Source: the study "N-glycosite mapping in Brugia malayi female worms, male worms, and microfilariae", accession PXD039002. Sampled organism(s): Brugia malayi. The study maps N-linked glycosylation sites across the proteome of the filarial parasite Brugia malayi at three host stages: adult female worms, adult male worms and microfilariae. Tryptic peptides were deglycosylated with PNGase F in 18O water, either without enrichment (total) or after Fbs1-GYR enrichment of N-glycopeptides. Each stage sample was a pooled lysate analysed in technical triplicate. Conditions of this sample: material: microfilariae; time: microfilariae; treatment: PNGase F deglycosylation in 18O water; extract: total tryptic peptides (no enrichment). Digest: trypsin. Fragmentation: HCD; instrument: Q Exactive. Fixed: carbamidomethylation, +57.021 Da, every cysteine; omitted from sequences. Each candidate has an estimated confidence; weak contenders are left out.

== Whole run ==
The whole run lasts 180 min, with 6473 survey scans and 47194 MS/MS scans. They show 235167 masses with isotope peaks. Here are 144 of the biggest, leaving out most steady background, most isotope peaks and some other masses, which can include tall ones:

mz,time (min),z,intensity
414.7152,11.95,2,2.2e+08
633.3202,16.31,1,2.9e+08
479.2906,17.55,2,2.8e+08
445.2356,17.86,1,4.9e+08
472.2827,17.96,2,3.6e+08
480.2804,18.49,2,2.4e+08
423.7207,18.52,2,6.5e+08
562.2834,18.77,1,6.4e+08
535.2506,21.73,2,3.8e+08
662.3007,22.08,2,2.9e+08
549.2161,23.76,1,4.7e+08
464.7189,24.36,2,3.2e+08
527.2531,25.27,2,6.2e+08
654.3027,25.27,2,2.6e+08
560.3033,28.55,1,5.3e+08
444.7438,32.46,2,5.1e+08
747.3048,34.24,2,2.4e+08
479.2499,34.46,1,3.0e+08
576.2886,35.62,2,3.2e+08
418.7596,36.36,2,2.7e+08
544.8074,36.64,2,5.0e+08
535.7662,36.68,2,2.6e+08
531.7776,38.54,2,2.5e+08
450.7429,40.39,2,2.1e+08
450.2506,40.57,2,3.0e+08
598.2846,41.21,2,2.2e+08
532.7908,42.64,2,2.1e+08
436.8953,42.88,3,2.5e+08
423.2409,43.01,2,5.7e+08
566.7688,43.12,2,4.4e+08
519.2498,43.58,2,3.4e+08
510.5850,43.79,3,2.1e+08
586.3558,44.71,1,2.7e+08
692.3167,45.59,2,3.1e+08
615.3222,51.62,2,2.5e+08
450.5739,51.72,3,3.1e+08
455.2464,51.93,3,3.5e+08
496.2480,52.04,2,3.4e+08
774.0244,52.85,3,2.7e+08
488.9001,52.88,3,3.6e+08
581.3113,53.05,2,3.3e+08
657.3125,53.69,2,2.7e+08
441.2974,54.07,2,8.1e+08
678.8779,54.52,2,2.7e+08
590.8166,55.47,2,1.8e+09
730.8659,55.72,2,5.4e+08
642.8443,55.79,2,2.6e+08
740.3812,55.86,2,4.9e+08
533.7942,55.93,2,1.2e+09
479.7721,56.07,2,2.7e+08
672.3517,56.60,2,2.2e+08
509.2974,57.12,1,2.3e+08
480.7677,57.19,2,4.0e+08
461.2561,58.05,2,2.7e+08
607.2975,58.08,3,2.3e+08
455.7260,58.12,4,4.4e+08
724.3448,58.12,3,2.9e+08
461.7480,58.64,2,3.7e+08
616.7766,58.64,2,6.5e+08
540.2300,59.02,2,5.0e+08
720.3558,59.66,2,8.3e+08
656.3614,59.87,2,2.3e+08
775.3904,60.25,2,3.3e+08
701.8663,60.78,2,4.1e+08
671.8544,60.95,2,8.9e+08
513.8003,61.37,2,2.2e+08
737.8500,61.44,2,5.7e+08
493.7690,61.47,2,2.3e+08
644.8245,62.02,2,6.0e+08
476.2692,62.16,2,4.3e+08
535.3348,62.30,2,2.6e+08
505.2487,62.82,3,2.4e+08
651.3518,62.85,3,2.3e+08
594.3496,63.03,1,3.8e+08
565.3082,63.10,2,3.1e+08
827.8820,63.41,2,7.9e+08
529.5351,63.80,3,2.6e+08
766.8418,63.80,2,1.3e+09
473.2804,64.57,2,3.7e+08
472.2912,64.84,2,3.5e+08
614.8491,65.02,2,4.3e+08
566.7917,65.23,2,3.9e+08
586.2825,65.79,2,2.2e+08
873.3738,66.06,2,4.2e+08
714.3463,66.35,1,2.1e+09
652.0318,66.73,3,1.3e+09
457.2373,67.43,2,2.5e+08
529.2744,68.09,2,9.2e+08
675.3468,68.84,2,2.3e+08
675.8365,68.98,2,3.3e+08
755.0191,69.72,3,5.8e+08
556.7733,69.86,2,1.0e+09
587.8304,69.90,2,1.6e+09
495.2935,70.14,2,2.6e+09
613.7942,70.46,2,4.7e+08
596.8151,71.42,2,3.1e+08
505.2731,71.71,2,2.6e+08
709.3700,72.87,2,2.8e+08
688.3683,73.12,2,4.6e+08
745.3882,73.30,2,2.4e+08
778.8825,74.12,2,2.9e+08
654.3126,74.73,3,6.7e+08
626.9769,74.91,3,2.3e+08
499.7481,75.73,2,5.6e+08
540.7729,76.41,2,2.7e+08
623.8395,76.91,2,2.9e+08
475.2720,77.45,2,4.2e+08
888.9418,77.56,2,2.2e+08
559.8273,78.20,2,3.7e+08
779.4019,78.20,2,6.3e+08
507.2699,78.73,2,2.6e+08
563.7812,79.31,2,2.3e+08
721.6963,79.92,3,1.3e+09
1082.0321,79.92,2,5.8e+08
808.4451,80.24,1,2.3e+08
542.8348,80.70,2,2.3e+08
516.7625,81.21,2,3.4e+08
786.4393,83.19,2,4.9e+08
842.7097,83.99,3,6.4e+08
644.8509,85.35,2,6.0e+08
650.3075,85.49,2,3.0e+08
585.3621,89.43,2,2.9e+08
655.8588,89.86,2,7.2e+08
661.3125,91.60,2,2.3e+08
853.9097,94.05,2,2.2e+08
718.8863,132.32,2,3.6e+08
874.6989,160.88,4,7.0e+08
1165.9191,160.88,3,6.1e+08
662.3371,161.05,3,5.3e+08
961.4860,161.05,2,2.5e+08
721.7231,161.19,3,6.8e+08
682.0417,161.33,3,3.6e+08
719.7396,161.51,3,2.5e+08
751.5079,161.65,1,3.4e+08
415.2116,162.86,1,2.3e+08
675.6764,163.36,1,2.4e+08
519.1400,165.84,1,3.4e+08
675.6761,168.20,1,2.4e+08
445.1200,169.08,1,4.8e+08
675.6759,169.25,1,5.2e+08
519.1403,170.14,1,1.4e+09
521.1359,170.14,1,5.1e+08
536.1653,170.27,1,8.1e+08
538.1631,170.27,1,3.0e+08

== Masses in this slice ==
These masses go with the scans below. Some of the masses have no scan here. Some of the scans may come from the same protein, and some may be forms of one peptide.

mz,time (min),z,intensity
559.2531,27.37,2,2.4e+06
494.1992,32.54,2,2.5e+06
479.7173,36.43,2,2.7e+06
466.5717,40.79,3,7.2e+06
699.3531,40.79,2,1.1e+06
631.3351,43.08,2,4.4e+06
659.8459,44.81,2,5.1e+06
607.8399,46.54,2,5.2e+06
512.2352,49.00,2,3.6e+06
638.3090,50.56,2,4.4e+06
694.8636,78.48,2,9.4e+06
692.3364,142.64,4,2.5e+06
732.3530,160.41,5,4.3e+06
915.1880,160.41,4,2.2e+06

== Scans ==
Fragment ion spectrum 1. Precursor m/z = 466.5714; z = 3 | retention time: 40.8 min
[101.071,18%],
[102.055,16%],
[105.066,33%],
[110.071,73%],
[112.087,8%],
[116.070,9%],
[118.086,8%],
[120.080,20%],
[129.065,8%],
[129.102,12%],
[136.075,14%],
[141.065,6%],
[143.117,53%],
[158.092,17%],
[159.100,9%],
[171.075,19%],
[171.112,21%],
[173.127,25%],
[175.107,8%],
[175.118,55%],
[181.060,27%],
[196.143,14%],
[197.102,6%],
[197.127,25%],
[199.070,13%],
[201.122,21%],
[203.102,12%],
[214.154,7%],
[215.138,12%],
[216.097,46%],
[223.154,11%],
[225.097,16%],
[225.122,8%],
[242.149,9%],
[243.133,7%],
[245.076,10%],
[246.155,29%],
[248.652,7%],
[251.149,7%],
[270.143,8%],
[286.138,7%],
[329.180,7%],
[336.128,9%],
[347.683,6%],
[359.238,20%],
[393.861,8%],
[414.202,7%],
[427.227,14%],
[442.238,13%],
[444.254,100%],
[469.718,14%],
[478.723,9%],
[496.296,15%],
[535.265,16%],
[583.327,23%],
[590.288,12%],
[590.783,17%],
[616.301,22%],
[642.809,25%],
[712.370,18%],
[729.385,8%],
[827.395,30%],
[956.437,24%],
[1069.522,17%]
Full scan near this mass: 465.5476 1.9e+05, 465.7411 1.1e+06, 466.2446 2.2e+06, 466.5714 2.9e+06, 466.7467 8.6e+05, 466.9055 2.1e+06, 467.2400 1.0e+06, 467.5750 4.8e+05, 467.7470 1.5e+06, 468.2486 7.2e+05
Fragment assignments:
| m/z | ion |
|---|---|
| 101.071 | Imm-Q |
| 102.055 | Imm-E |
| 110.071 | Imm-H |
| 112.087 | Imm-R-NH3 |
| 158.092 | y1-NH3+ |
| 173.127 | a2+ |
| 175.118 | y1+ |
| 197.102 | SH-CO internal |
| 201.122 | b2+ |
| 214.154 | QL-CO internal |
| 215.138 | LE-CO internal |
| 216.097 | SQ internal |
| 223.154 | HI-CO internal |
| 225.097 | SH internal |
| 225.122 | LE-H2O internal |
| 242.149 | QL internal |
| 243.133 | LE internal |
| 245.076 | ED internal |
| 246.155 | y2+ |
| 248.652 | y4++ |
| 251.149 | HI internal |
| 329.180 | b3+ |
| 347.683 | y6-H2O++ |
| 359.238 | y3+ |
| 414.202 | y7++ |
| 469.718 | y8-H2O++ |
| 478.723 | y8++ |
| 496.296 | y4+ |
| 535.265 | y9++ |
| 583.327 | y5+ |
| 590.288 | y10-H2O++ |
| 590.783 | y10-NH3++ |
| 642.809 | y11++ |
| 712.370 | y6+ |
| 827.395 | y7+ |
| 956.437 | y8+ |
| 1069.522 | y9+ |
Best candidate: ISQLEDESHIAR
Match confidence: 0.99
Competing matches: none close
Protein: BMA-ERL-1 (Bma-erl-1, A0A0J9Y9B3)

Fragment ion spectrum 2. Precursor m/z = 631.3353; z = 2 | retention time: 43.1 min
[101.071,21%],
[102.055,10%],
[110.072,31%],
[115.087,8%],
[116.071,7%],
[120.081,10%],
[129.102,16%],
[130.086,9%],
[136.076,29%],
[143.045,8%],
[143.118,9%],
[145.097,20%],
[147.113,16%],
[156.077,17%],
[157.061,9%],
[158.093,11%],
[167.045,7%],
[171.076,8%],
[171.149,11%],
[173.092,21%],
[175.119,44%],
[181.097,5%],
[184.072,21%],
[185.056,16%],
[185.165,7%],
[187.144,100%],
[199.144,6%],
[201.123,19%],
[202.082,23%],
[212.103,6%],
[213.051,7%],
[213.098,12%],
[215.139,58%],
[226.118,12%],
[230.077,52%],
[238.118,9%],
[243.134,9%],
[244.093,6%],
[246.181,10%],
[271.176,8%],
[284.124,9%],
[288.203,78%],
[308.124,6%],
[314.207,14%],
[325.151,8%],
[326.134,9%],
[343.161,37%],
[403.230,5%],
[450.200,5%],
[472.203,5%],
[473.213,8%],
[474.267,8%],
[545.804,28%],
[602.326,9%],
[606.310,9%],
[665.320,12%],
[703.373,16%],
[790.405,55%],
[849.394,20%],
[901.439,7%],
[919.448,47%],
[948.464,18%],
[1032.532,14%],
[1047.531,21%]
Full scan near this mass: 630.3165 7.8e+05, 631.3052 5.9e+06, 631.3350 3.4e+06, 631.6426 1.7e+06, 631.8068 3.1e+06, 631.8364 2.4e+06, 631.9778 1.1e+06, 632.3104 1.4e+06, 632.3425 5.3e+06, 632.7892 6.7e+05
Fragment assignments:
| m/z | ion |
|---|---|
| 102.055 | Imm-E |
| 129.102 | y1-H2O+ |
| 130.086 | y1-NH3+ |
| 147.113 | y1+ |
| 187.144 | a2+ |
| 215.139 | b2+ |
| 246.181 | y2+ |
| 314.207 | b3+ |
| 606.310 | y6+ |
| 849.394 | y8+ |
| 948.464 | y9+ |
| 1047.531 | y10+ |
Best candidate: TLVVNEGSTDVK
Match confidence: 0.99
Competing matches: none close
Protein: alpha,alpha-trehalose-phosphate synthase (UDP-forming) (Bma-tps-2, A0A4E9FGW5)
Probable co-eluting peptide: NDLESTQADLR, 2+, precursor 631.31. Ions: y1+ 175.119, b2+ 230.077, y2+ 288.203, b3+ 343.161, y3+ 403.230, b4+ 472.203, y4+ 474.267, y5+ 602.326, y6+ 703.373, y7+ 790.405, y8+ 919.448, y9+ 1032.532

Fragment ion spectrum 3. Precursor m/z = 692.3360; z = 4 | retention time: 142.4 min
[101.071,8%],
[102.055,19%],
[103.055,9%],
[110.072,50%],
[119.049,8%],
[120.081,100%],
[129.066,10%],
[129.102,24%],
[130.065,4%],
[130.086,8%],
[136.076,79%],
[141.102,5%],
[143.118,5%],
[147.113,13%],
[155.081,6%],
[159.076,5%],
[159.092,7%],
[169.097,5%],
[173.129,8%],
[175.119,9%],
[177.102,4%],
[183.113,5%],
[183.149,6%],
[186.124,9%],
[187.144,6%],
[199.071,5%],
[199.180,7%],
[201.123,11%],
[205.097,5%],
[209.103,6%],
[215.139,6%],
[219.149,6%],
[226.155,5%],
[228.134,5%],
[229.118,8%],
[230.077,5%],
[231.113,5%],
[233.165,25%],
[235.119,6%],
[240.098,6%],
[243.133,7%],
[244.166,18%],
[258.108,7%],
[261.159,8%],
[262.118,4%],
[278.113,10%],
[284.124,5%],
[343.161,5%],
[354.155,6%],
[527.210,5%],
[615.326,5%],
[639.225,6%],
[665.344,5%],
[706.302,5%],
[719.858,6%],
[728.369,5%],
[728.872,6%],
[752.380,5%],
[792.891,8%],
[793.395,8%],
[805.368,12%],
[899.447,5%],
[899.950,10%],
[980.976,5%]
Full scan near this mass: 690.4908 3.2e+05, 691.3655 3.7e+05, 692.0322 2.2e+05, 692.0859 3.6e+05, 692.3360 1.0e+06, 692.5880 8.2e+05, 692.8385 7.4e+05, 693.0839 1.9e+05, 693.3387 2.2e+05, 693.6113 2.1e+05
Fragment assignments:
| m/z | ion |
|---|---|
| 101.071 | Imm-Q |
| 102.055 | Imm-E |
| 110.072 | Imm-H |
| 120.081 | Imm-F |
| 129.102 | y1-H2O+ |
| 130.086 | y1-NH3+ |
| 136.076 | Imm-Y |
| 147.113 | y1+ |
| 187.144 | TL-CO internal |
| 201.123 | VE-CO internal |
| 209.103 | HA internal |
| 215.139 | TL internal |
| 226.155 | y2-H2O+ |
| 229.118 | VE internal |
| 230.077 | DN internal |
| 233.165 | a2+ |
| 235.119 | HP internal |
| 240.098 | EQ-H2O internal |
| 243.133 | IE internal |
| 244.166 | y2+ |
| 258.108 | EQ internal |
| 261.159 | b2+ |
| 278.113 | YN internal |
| 343.161 | NVE internal |
| 615.326 | y5+ |
| 706.302 | b6+ |
| 719.858 | y12-NH3++ |
| 728.369 | y12++ |
| 728.872 | y12++ M+1 |
| 752.380 | y6+ |
| 792.891 | y13++ |
| 793.395 | y13++ M+1 |
| 805.368 | b7+ |
| 899.447 | y15++ |
| 899.950 | y15++ M+1 |
| 980.976 | y16++ |
Best candidate: FIESDNVYNVEQFVDTLHAYHPK with an M+1 precursor
Match confidence: 0.90
Competing matches: none close
Protein: alpha,alpha-trehalose-phosphate synthase (UDP-forming) (Bma-tps-2, A0A4E9FGW5)

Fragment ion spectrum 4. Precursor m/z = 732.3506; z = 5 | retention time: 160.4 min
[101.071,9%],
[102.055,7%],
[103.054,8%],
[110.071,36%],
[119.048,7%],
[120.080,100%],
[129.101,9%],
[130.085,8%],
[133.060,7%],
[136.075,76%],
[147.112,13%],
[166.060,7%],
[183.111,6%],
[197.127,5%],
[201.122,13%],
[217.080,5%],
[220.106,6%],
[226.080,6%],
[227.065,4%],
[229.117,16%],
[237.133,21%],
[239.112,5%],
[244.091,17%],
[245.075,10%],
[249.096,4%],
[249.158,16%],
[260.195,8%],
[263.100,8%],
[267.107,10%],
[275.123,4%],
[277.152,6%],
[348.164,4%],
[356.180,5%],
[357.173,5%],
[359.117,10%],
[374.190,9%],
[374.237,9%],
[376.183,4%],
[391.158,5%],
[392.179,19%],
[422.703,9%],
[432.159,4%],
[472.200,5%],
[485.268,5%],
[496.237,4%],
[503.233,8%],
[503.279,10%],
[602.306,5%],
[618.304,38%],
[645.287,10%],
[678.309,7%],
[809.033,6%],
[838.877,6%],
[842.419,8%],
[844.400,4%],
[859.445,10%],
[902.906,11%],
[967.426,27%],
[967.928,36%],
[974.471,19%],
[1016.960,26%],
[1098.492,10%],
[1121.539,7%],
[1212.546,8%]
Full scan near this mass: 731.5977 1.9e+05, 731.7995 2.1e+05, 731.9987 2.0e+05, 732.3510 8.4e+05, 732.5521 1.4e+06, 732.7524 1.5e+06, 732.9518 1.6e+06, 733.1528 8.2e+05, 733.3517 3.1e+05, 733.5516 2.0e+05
Fragment assignments:
| m/z | ion |
|---|---|
| 101.071 | Imm-Q |
| 102.055 | Imm-E |
| 110.071 | Imm-H |
| 120.080 | Imm-F |
| 129.101 | y1-H2O+ |
| 130.085 | y1-NH3+ |
| 136.075 | Imm-Y |
| 147.112 | y1+ |
| 201.122 | EV-CO internal |
| 217.080 | DE-CO internal |
| 227.065 | DE-H2O internal |
| 229.117 | EV internal |
| 237.133 | b2+ |
| 239.112 | HT internal |
| 244.091 | DQ internal |
| 245.075 | DE internal |
| 249.096 | HE-H2O internal |
| 249.158 | YI-CO internal |
| 260.195 | y2+ |
| 263.100 | FD internal |
| 267.107 | HE internal |
| 275.123 | HH internal |
| 277.152 | YI internal |
| 356.180 | b3-H2O+ |
| 357.173 | QEV internal |
| 359.117 | DEN internal |
| 374.190 | b3+ |
| 374.237 | y3+ |
| 376.183 | DLF internal |
| 391.158 | FDQ internal |
| 392.179 | EVY internal |
| 422.703 | b7++ |
| 472.200 | DQID internal |
| 485.268 | y4-H2O+ |
| 496.237 | b8++ |
| 503.233 | b4+ |
| 503.279 | y4+ |
| 618.304 | y5+ |
| 645.287 | b16+++ |
| 678.309 | b17+++ |
| 838.877 | b14++ |
| 842.419 | y7-NH3+ |
| 844.400 | b7+ |
| 859.445 | y7+ |
| 902.906 | b15++ |
| 967.426 | b16++ |
| 967.928 | b16++ M+1 |
| 974.471 | y8+ |
| 1016.960 | b17++ |
| 1098.492 | b18++ |
| 1121.539 | y9+ |
| 1212.546 | b20++ |
Best candidate: VHHEVNQFCSSHTLQEVYIDLFDQIDENLK
Match confidence: 0.99
Competing matches: none close
Protein: BMA-ERL-1 (Bma-erl-1, A0A0J9Y9B3)

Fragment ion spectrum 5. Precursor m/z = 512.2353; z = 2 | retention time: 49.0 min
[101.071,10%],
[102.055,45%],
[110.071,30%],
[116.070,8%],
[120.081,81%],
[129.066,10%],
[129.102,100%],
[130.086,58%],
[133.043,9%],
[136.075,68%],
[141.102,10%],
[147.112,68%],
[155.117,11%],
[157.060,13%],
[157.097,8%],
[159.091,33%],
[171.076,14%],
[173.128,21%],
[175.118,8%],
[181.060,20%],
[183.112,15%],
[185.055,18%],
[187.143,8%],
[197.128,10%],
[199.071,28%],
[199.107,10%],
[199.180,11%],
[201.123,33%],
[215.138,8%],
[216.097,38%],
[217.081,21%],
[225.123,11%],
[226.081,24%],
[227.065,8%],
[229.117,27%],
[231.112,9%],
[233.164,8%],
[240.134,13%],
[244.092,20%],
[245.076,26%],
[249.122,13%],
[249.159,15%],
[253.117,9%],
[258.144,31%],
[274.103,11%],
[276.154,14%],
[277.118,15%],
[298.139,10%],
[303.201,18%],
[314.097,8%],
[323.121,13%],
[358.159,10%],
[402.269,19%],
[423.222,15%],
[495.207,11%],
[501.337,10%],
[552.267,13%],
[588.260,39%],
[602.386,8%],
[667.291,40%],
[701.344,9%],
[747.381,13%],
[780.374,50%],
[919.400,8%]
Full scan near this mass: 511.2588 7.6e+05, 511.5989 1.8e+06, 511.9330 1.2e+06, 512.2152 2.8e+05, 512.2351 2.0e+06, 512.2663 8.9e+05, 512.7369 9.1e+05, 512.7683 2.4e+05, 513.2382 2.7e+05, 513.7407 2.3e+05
Fragment assignments:
| m/z | ion |
|---|---|
| 102.055 | Imm-E |
| 120.081 | Imm-F |
| 129.102 | y1-H2O+ |
| 130.086 | y1-NH3+ |
| 147.112 | y1+ |
| 216.097 | a2+ |
| 226.081 | b2-H2O+ |
| 227.065 | b2-NH3+ |
| 244.092 | b2+ |
| 258.144 | y2-H2O+ |
| 276.154 | y2+ |
| 358.159 | ELD internal |
| 423.222 | y3+ |
| 552.267 | y4+ |
| 667.291 | y5+ |
| 780.374 | y6+ |
Best candidate: NELDEFEK
Match confidence: 0.99
Competing matches: none close
Protein: alpha,alpha-trehalose-phosphate synthase (UDP-forming) (Bma-tps-2, A0A4E9FGW5)

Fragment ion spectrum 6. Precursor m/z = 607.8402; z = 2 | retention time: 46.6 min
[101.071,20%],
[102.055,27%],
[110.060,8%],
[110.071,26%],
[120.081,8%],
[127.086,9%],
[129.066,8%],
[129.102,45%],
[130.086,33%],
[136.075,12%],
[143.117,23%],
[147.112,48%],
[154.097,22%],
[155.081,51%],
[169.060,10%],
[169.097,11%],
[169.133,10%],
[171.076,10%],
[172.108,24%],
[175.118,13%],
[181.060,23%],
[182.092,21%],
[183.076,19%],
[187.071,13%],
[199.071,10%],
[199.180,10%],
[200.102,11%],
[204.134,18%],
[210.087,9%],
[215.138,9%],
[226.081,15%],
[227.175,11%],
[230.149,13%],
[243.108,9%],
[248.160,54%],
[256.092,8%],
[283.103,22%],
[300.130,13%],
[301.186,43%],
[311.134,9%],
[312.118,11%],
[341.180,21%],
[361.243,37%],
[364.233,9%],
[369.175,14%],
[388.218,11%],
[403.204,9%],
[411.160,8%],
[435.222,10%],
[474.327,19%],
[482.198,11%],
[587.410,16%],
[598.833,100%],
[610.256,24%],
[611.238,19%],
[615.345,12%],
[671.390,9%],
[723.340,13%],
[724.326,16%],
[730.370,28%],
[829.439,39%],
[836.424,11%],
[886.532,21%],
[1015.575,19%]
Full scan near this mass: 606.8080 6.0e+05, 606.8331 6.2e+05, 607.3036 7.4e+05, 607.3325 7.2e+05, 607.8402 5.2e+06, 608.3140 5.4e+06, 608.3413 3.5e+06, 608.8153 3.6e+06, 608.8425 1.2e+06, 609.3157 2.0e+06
Fragment assignments:
| m/z | ion |
|---|---|
| 101.071 | a1+ |
| 102.055 | Imm-E |
| 129.102 | y1-H2O+ |
| 130.086 | y1-NH3+ |
| 147.112 | y1+ |
| 169.060 | EG-H2O internal |
| 172.108 | a2+ |
| 182.092 | b2-H2O+ |
| 183.076 | b2-NH3+ |
| 187.071 | EG internal |
| 199.180 | LL-CO internal |
| 200.102 | b2+ |
| 215.138 | LT internal |
| 227.175 | LL internal |
| 230.149 | y2-H2O+ |
| 243.108 | NQ internal |
| 248.160 | y2+ |
| 300.130 | GNQ internal |
| 311.134 | b3-H2O+ |
| 312.118 | b3-NH3+ |
| 361.243 | y3+ |
| 474.327 | y4+ |
| 482.198 | b5-H2O+ |
| 587.410 | y5+ |
| 598.833 | precursor-H2O++ |
| 610.256 | b6-H2O+ |
| 611.238 | b6-NH3+ |
| 723.340 | b7-H2O+ |
| 724.326 | b7-NH3+ |
| 836.424 | b8-H2O+ |
| 886.532 | y8+ |
| 1015.575 | y9+ |
Best candidate: QAEGNQLLLTK
Match confidence: 0.99
Competing matches: none close
Protein: BMA-ERL-1 (Bma-erl-1, A0A0J9Y9B3)

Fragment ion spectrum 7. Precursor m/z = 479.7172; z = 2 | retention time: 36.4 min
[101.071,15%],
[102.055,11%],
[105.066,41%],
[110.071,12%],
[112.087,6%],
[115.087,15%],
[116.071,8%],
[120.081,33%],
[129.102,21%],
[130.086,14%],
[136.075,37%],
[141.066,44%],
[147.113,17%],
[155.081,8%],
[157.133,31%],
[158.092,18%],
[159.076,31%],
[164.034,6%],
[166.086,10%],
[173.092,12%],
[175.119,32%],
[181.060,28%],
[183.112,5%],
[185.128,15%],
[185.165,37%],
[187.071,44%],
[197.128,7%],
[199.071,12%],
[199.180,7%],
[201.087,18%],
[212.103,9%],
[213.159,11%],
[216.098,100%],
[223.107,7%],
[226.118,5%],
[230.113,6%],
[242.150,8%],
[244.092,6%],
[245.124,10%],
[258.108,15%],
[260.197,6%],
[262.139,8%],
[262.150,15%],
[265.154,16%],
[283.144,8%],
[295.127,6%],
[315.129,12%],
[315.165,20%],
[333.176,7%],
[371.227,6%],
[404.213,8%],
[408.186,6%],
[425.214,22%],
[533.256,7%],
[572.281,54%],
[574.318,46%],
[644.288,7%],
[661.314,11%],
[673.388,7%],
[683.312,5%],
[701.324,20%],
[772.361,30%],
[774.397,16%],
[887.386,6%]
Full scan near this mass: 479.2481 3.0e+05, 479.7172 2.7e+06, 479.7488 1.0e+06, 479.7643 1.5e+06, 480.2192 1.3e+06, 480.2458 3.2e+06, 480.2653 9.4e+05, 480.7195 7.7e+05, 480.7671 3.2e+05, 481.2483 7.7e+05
Fragment assignments:
| m/z | ion |
|---|---|
| 102.055 | Imm-E |
| 112.087 | Imm-R-NH3 |
| 120.081 | Imm-F |
| 136.075 | Imm-Y |
| 158.092 | y1-NH3+ |
| 159.076 | a2+ |
| 175.119 | y1+ |
| 187.071 | b2+ |
| 230.113 | a3+ |
| 245.124 | y2-NH3+ |
| 258.108 | b3+ |
| 262.150 | y2+ |
| 408.186 | y3-NH3+ |
| 425.214 | y3+ |
| 572.281 | y4+ |
| 683.312 | y5-H2O+ |
| 701.324 | y5+ |
| 772.361 | y6+ |
| 887.386 | y7+ |
Best candidate: ADAEFYSR
Match confidence: 0.99
Competing matches: none close
Protein: BMA-ERL-1 (Bma-erl-1, A0A0J9Y9B3)

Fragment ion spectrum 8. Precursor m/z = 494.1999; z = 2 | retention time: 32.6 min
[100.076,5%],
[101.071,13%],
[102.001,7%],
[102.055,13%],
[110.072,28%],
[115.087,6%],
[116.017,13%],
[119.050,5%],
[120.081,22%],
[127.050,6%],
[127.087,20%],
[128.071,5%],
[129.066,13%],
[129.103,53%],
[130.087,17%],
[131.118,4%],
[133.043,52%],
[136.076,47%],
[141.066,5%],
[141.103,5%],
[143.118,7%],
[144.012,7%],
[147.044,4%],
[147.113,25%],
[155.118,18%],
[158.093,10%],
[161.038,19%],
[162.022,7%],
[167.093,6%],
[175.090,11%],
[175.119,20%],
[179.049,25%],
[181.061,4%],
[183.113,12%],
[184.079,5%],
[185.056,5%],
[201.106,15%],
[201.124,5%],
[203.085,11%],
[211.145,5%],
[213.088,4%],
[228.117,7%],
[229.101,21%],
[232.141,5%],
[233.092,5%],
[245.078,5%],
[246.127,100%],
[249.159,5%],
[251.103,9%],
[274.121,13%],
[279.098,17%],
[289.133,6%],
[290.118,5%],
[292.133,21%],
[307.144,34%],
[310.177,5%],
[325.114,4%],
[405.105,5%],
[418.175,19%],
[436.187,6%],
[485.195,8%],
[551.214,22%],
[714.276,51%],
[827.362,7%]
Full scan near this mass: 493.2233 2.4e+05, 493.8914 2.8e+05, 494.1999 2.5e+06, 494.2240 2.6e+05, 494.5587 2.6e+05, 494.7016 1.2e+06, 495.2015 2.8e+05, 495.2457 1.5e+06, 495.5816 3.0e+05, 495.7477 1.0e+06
Fragment assignments:
| m/z | ion |
|---|---|
| 102.055 | Imm-E |
| 129.103 | y1-H2O+ |
| 130.087 | y1-NH3+ |
| 133.043 | a1+ |
| 136.076 | Imm-Y |
| 147.113 | y1+ |
| 245.078 | DE internal |
| 246.127 | a2+ |
| 251.103 | YD-CO internal |
| 274.121 | b2+ |
| 279.098 | YD internal |
| 289.133 | y2-H2O+ |
| 290.118 | y2-NH3+ |
| 307.144 | y2+ |
| 405.105 | DEC internal |
| 418.175 | y3-H2O+ |
| 436.187 | y3+ |
| 485.195 | precursor-H2O++ |
| 551.214 | y4+ |
| 714.276 | y5+ |
| 827.362 | y6+ |
Best candidate: CLYDECK
Match confidence: 0.99
Competing matches: none close
Protein: Bm1692 (Bm1692, A0A0H5S8S4)

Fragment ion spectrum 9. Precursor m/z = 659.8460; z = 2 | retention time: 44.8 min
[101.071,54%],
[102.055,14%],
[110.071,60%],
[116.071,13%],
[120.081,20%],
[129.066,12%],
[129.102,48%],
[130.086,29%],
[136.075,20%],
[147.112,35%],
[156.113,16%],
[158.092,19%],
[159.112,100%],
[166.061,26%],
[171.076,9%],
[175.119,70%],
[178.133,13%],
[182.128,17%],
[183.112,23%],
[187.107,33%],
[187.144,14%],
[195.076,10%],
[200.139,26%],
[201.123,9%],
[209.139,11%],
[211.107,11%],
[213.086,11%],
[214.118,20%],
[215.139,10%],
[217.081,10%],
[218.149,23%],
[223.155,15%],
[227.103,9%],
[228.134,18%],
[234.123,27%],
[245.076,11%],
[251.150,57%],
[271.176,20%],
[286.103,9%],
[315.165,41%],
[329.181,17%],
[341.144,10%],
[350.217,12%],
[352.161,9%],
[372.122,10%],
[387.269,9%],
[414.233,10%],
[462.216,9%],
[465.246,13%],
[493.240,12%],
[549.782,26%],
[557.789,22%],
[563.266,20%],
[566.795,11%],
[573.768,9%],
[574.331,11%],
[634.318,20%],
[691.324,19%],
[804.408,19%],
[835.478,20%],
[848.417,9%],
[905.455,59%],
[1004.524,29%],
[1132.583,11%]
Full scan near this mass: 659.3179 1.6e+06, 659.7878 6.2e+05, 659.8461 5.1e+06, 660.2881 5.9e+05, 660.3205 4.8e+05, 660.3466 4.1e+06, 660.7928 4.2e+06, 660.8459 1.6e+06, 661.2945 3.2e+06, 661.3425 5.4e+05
Fragment assignments:
| m/z | ion |
|---|---|
| 101.071 | Imm-Q |
| 102.055 | Imm-E |
| 129.102 | y1-H2O+ |
| 130.086 | y1-NH3+ |
| 147.112 | y1+ |
| 159.112 | a2+ |
| 187.107 | b2+ |
| 200.139 | y2-H2O+ |
| 201.123 | y2-NH3+ |
| 218.149 | y2+ |
| 315.165 | b3+ |
| 329.181 | y3-H2O+ |
| 414.233 | b4+ |
| 462.216 | y4+ |
| 557.789 | y10-H2O++ |
| 563.266 | y5+ |
| 566.795 | y10++ |
| 691.324 | y6+ |
| 804.408 | y7+ |
| 905.455 | y8+ |
| 1004.524 | y9+ |
| 1132.583 | y10+ |
Best candidate: SVQVTLQTDEAK
Match confidence: 0.99
Competing matches: none close
Protein: BMA-ERL-1 (Bma-erl-1, A0A0J9Y9B3)

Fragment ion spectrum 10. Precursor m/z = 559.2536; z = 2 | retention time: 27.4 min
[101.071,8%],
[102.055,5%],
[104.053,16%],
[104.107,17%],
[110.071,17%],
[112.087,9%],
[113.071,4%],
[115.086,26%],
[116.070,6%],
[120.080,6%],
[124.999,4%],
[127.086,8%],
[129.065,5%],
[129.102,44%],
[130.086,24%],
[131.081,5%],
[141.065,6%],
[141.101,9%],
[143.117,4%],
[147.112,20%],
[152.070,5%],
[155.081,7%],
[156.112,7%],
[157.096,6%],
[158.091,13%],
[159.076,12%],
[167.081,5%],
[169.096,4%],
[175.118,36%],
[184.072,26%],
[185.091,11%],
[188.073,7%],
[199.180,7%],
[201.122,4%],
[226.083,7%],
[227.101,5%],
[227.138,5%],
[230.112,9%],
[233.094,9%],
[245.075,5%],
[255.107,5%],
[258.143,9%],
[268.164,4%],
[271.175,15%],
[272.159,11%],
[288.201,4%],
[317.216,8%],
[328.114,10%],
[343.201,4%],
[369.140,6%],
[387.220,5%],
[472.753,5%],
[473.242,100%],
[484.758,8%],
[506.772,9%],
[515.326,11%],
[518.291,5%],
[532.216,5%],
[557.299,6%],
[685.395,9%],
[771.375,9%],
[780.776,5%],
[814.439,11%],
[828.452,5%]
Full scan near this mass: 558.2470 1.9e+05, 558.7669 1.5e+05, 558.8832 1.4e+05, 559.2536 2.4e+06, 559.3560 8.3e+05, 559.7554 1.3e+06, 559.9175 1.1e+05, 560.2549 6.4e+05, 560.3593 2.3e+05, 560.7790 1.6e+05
Fragment assignments: -
Best candidate: not identified

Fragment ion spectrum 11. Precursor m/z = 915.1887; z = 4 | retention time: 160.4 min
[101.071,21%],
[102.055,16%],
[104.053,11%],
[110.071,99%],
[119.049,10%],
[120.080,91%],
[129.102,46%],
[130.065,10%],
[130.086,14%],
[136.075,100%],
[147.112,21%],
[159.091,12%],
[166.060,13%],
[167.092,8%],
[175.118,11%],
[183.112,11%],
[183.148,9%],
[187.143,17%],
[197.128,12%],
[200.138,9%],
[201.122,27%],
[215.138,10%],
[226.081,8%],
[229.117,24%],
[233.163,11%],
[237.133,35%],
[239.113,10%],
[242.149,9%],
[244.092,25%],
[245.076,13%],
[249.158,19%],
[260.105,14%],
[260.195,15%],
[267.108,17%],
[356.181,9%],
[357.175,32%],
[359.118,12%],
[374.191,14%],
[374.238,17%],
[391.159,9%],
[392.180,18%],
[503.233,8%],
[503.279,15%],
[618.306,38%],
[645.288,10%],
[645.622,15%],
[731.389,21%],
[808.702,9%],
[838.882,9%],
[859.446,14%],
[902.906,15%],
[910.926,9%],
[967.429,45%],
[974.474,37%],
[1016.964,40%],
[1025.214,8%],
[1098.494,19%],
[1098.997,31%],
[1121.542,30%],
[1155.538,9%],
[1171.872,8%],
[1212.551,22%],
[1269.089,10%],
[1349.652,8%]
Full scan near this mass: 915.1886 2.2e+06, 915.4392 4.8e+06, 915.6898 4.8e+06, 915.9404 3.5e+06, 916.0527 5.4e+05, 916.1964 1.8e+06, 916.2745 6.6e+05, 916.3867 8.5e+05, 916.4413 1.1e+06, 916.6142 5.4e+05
The same neutral mass as scan 4, in a different charge state and at about the same time. The peaks in common include that scan's y1+, y2+, y3+, y4+, y5+, y7+, y8+ and y9+.
Fragment assignments:
| m/z | ion |
|---|---|
| 101.071 | Imm-Q |
| 102.055 | Imm-E |
| 110.071 | Imm-H |
| 120.080 | Imm-F |
| 129.102 | y1-H2O+ |
| 130.086 | y1-NH3+ |
| 136.075 | Imm-Y |
| 147.112 | y1+ |
| 187.143 | TL-CO internal |
| 197.128 | TL-H2O internal |
| 201.122 | EV-CO internal |
| 215.138 | TL internal |
| 229.117 | EV internal |
| 237.133 | b2+ |
| 239.113 | HT internal |
| 242.149 | LQ internal |
| 244.092 | DQ internal |
| 245.076 | DE internal |
| 260.195 | y2+ |
| 267.108 | HE internal |
| 356.181 | b3-H2O+ |
| 357.175 | QEV internal |
| 359.118 | DEN internal |
| 374.191 | b3+ |
| 374.238 | y3+ |
| 391.159 | FDQ internal |
| 392.180 | EVY internal |
| 503.233 | b4+ |
| 503.279 | y4+ |
| 618.306 | y5+ |
| 645.288 | b16+++ |
| 645.622 | b16+++ M+1 |
| 731.389 | y6+ |
| 808.702 | b20+++ |
| 838.882 | b14++ |
| 859.446 | y7+ |
| 902.906 | b15++ |
| 910.926 | precursor-NH3++++ |
| 967.429 | b16++ |
| 974.474 | y8+ |
| 1016.964 | b17++ |
| 1098.494 | b18++ |
| 1098.997 | b18++ M+1 |
| 1121.542 | y9+ |
| 1212.551 | b20++ |
| 1269.089 | b21++ |
| 1349.652 | y11+ |
Best candidate: VHHEVNQFCSSHTLQEVYIDLFDQIDENLK
Match confidence: 0.99
Competing matches: none close
Protein: BMA-ERL-1 (Bma-erl-1, A0A0J9Y9B3)

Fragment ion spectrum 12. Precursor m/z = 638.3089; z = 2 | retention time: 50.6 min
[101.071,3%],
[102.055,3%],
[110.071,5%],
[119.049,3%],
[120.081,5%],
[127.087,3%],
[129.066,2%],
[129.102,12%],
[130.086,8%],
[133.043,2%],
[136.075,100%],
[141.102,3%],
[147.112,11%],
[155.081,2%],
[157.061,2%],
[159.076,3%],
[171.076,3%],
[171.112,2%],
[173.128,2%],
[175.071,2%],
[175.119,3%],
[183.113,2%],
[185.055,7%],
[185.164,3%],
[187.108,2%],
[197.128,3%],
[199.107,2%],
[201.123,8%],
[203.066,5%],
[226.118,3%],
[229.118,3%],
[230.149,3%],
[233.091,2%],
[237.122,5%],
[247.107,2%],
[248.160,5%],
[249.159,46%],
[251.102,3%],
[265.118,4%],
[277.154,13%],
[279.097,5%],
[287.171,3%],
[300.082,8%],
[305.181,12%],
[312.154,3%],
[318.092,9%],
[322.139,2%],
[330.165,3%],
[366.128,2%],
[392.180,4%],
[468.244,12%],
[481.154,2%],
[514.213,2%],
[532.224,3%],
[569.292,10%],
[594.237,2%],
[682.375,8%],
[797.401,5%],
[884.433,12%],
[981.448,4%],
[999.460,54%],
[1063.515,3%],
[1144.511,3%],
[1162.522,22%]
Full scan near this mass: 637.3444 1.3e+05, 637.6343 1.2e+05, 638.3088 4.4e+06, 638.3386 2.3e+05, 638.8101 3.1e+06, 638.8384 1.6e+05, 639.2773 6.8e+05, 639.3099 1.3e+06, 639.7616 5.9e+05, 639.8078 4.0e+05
Fragment assignments:
| m/z | ion |
|---|---|
| 129.102 | y1-H2O+ |
| 130.086 | y1-NH3+ |
| 136.075 | Imm-Y |
| 147.112 | y1+ |
| 159.076 | GT internal |
| 175.071 | DS-CO internal |
| 185.055 | DS-H2O internal |
| 201.123 | DL-CO internal |
| 203.066 | DS internal |
| 229.118 | DL internal |
| 230.149 | y2-H2O+ |
| 237.122 | TY-CO internal |
| 247.107 | TY-H2O internal |
| 248.160 | y2+ |
| 249.159 | a2+ |
| 251.102 | YD-CO internal |
| 265.118 | TY internal |
| 277.154 | b2+ |
| 279.097 | YD internal |
| 287.171 | y3-H2O+ |
| 300.082 | DSD-H2O internal |
| 305.181 | y3+ |
| 312.154 | DLT-H2O internal |
| 318.092 | DSD internal |
| 322.139 | TYG internal |
| 330.165 | DLT internal |
| 366.128 | YDS internal |
| 392.180 | b3+ |
| 468.244 | y4+ |
| 481.154 | YDSD internal |
| 569.292 | y5+ |
| 594.237 | b5+ |
| 682.375 | y6+ |
| 797.401 | y7+ |
| 884.433 | y8+ |
| 981.448 | y9-H2O+ |
| 999.460 | y9+ |
| 1144.511 | y10-H2O+ |
| 1162.522 | y10+ |
Best candidate: IYDSDLTYGTK
Match confidence: 0.99
Competing matches: none close
Protein: alpha,alpha-trehalose-phosphate synthase (UDP-forming) (Bma-tps-2, A0A4E9FGW5)

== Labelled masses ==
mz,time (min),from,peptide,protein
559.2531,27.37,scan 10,unknown,-
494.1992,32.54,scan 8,CLYDECK,Bm1692 (A0A0H5S8S4)
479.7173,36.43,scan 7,ADAEFYSR,Bma-erl-1
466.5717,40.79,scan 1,ISQLEDESHIAR,Bma-erl-1
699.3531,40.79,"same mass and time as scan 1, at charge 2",ISQLEDESHIAR,Bma-erl-1
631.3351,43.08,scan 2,TLVVNEGSTDVK,Bma-tps-2
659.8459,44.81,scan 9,SVQVTLQTDEAK,Bma-erl-1
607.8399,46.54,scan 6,QAEGNQLLLTK,Bma-erl-1
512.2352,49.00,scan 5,NELDEFEK,Bma-tps-2
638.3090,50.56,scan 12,IYDSDLTYGTK,Bma-tps-2
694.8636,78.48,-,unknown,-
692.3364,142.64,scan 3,FIESDNVYNVEQFVDTLHAYHPK with an M+1 precursor,Bma-tps-2
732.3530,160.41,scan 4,VHHEVNQFCSSHTLQEVYIDLFDQIDENLK,Bma-erl-1
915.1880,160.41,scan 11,VHHEVNQFCSSHTLQEVYIDLFDQIDENLK,Bma-erl-1

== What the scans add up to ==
- Scans 1, 4, 6, 7, 9 and 11: 5 peptides of BMA-ERL-1 (Bma-erl-1, A0A0J9Y9B3). These scans cover residues 60-71, 119-148, 241-252, 257-264 and 267-277 of its 318 residues.
- Scans 2, 3, 5 and 12: 4 peptides of alpha,alpha-trehalose-phosphate synthase (UDP-forming) (Bma-tps-2, A0A4E9FGW5). These scans cover residues 139-149, 922-929, 936-958 and 1146-1157 of its 1276 residues.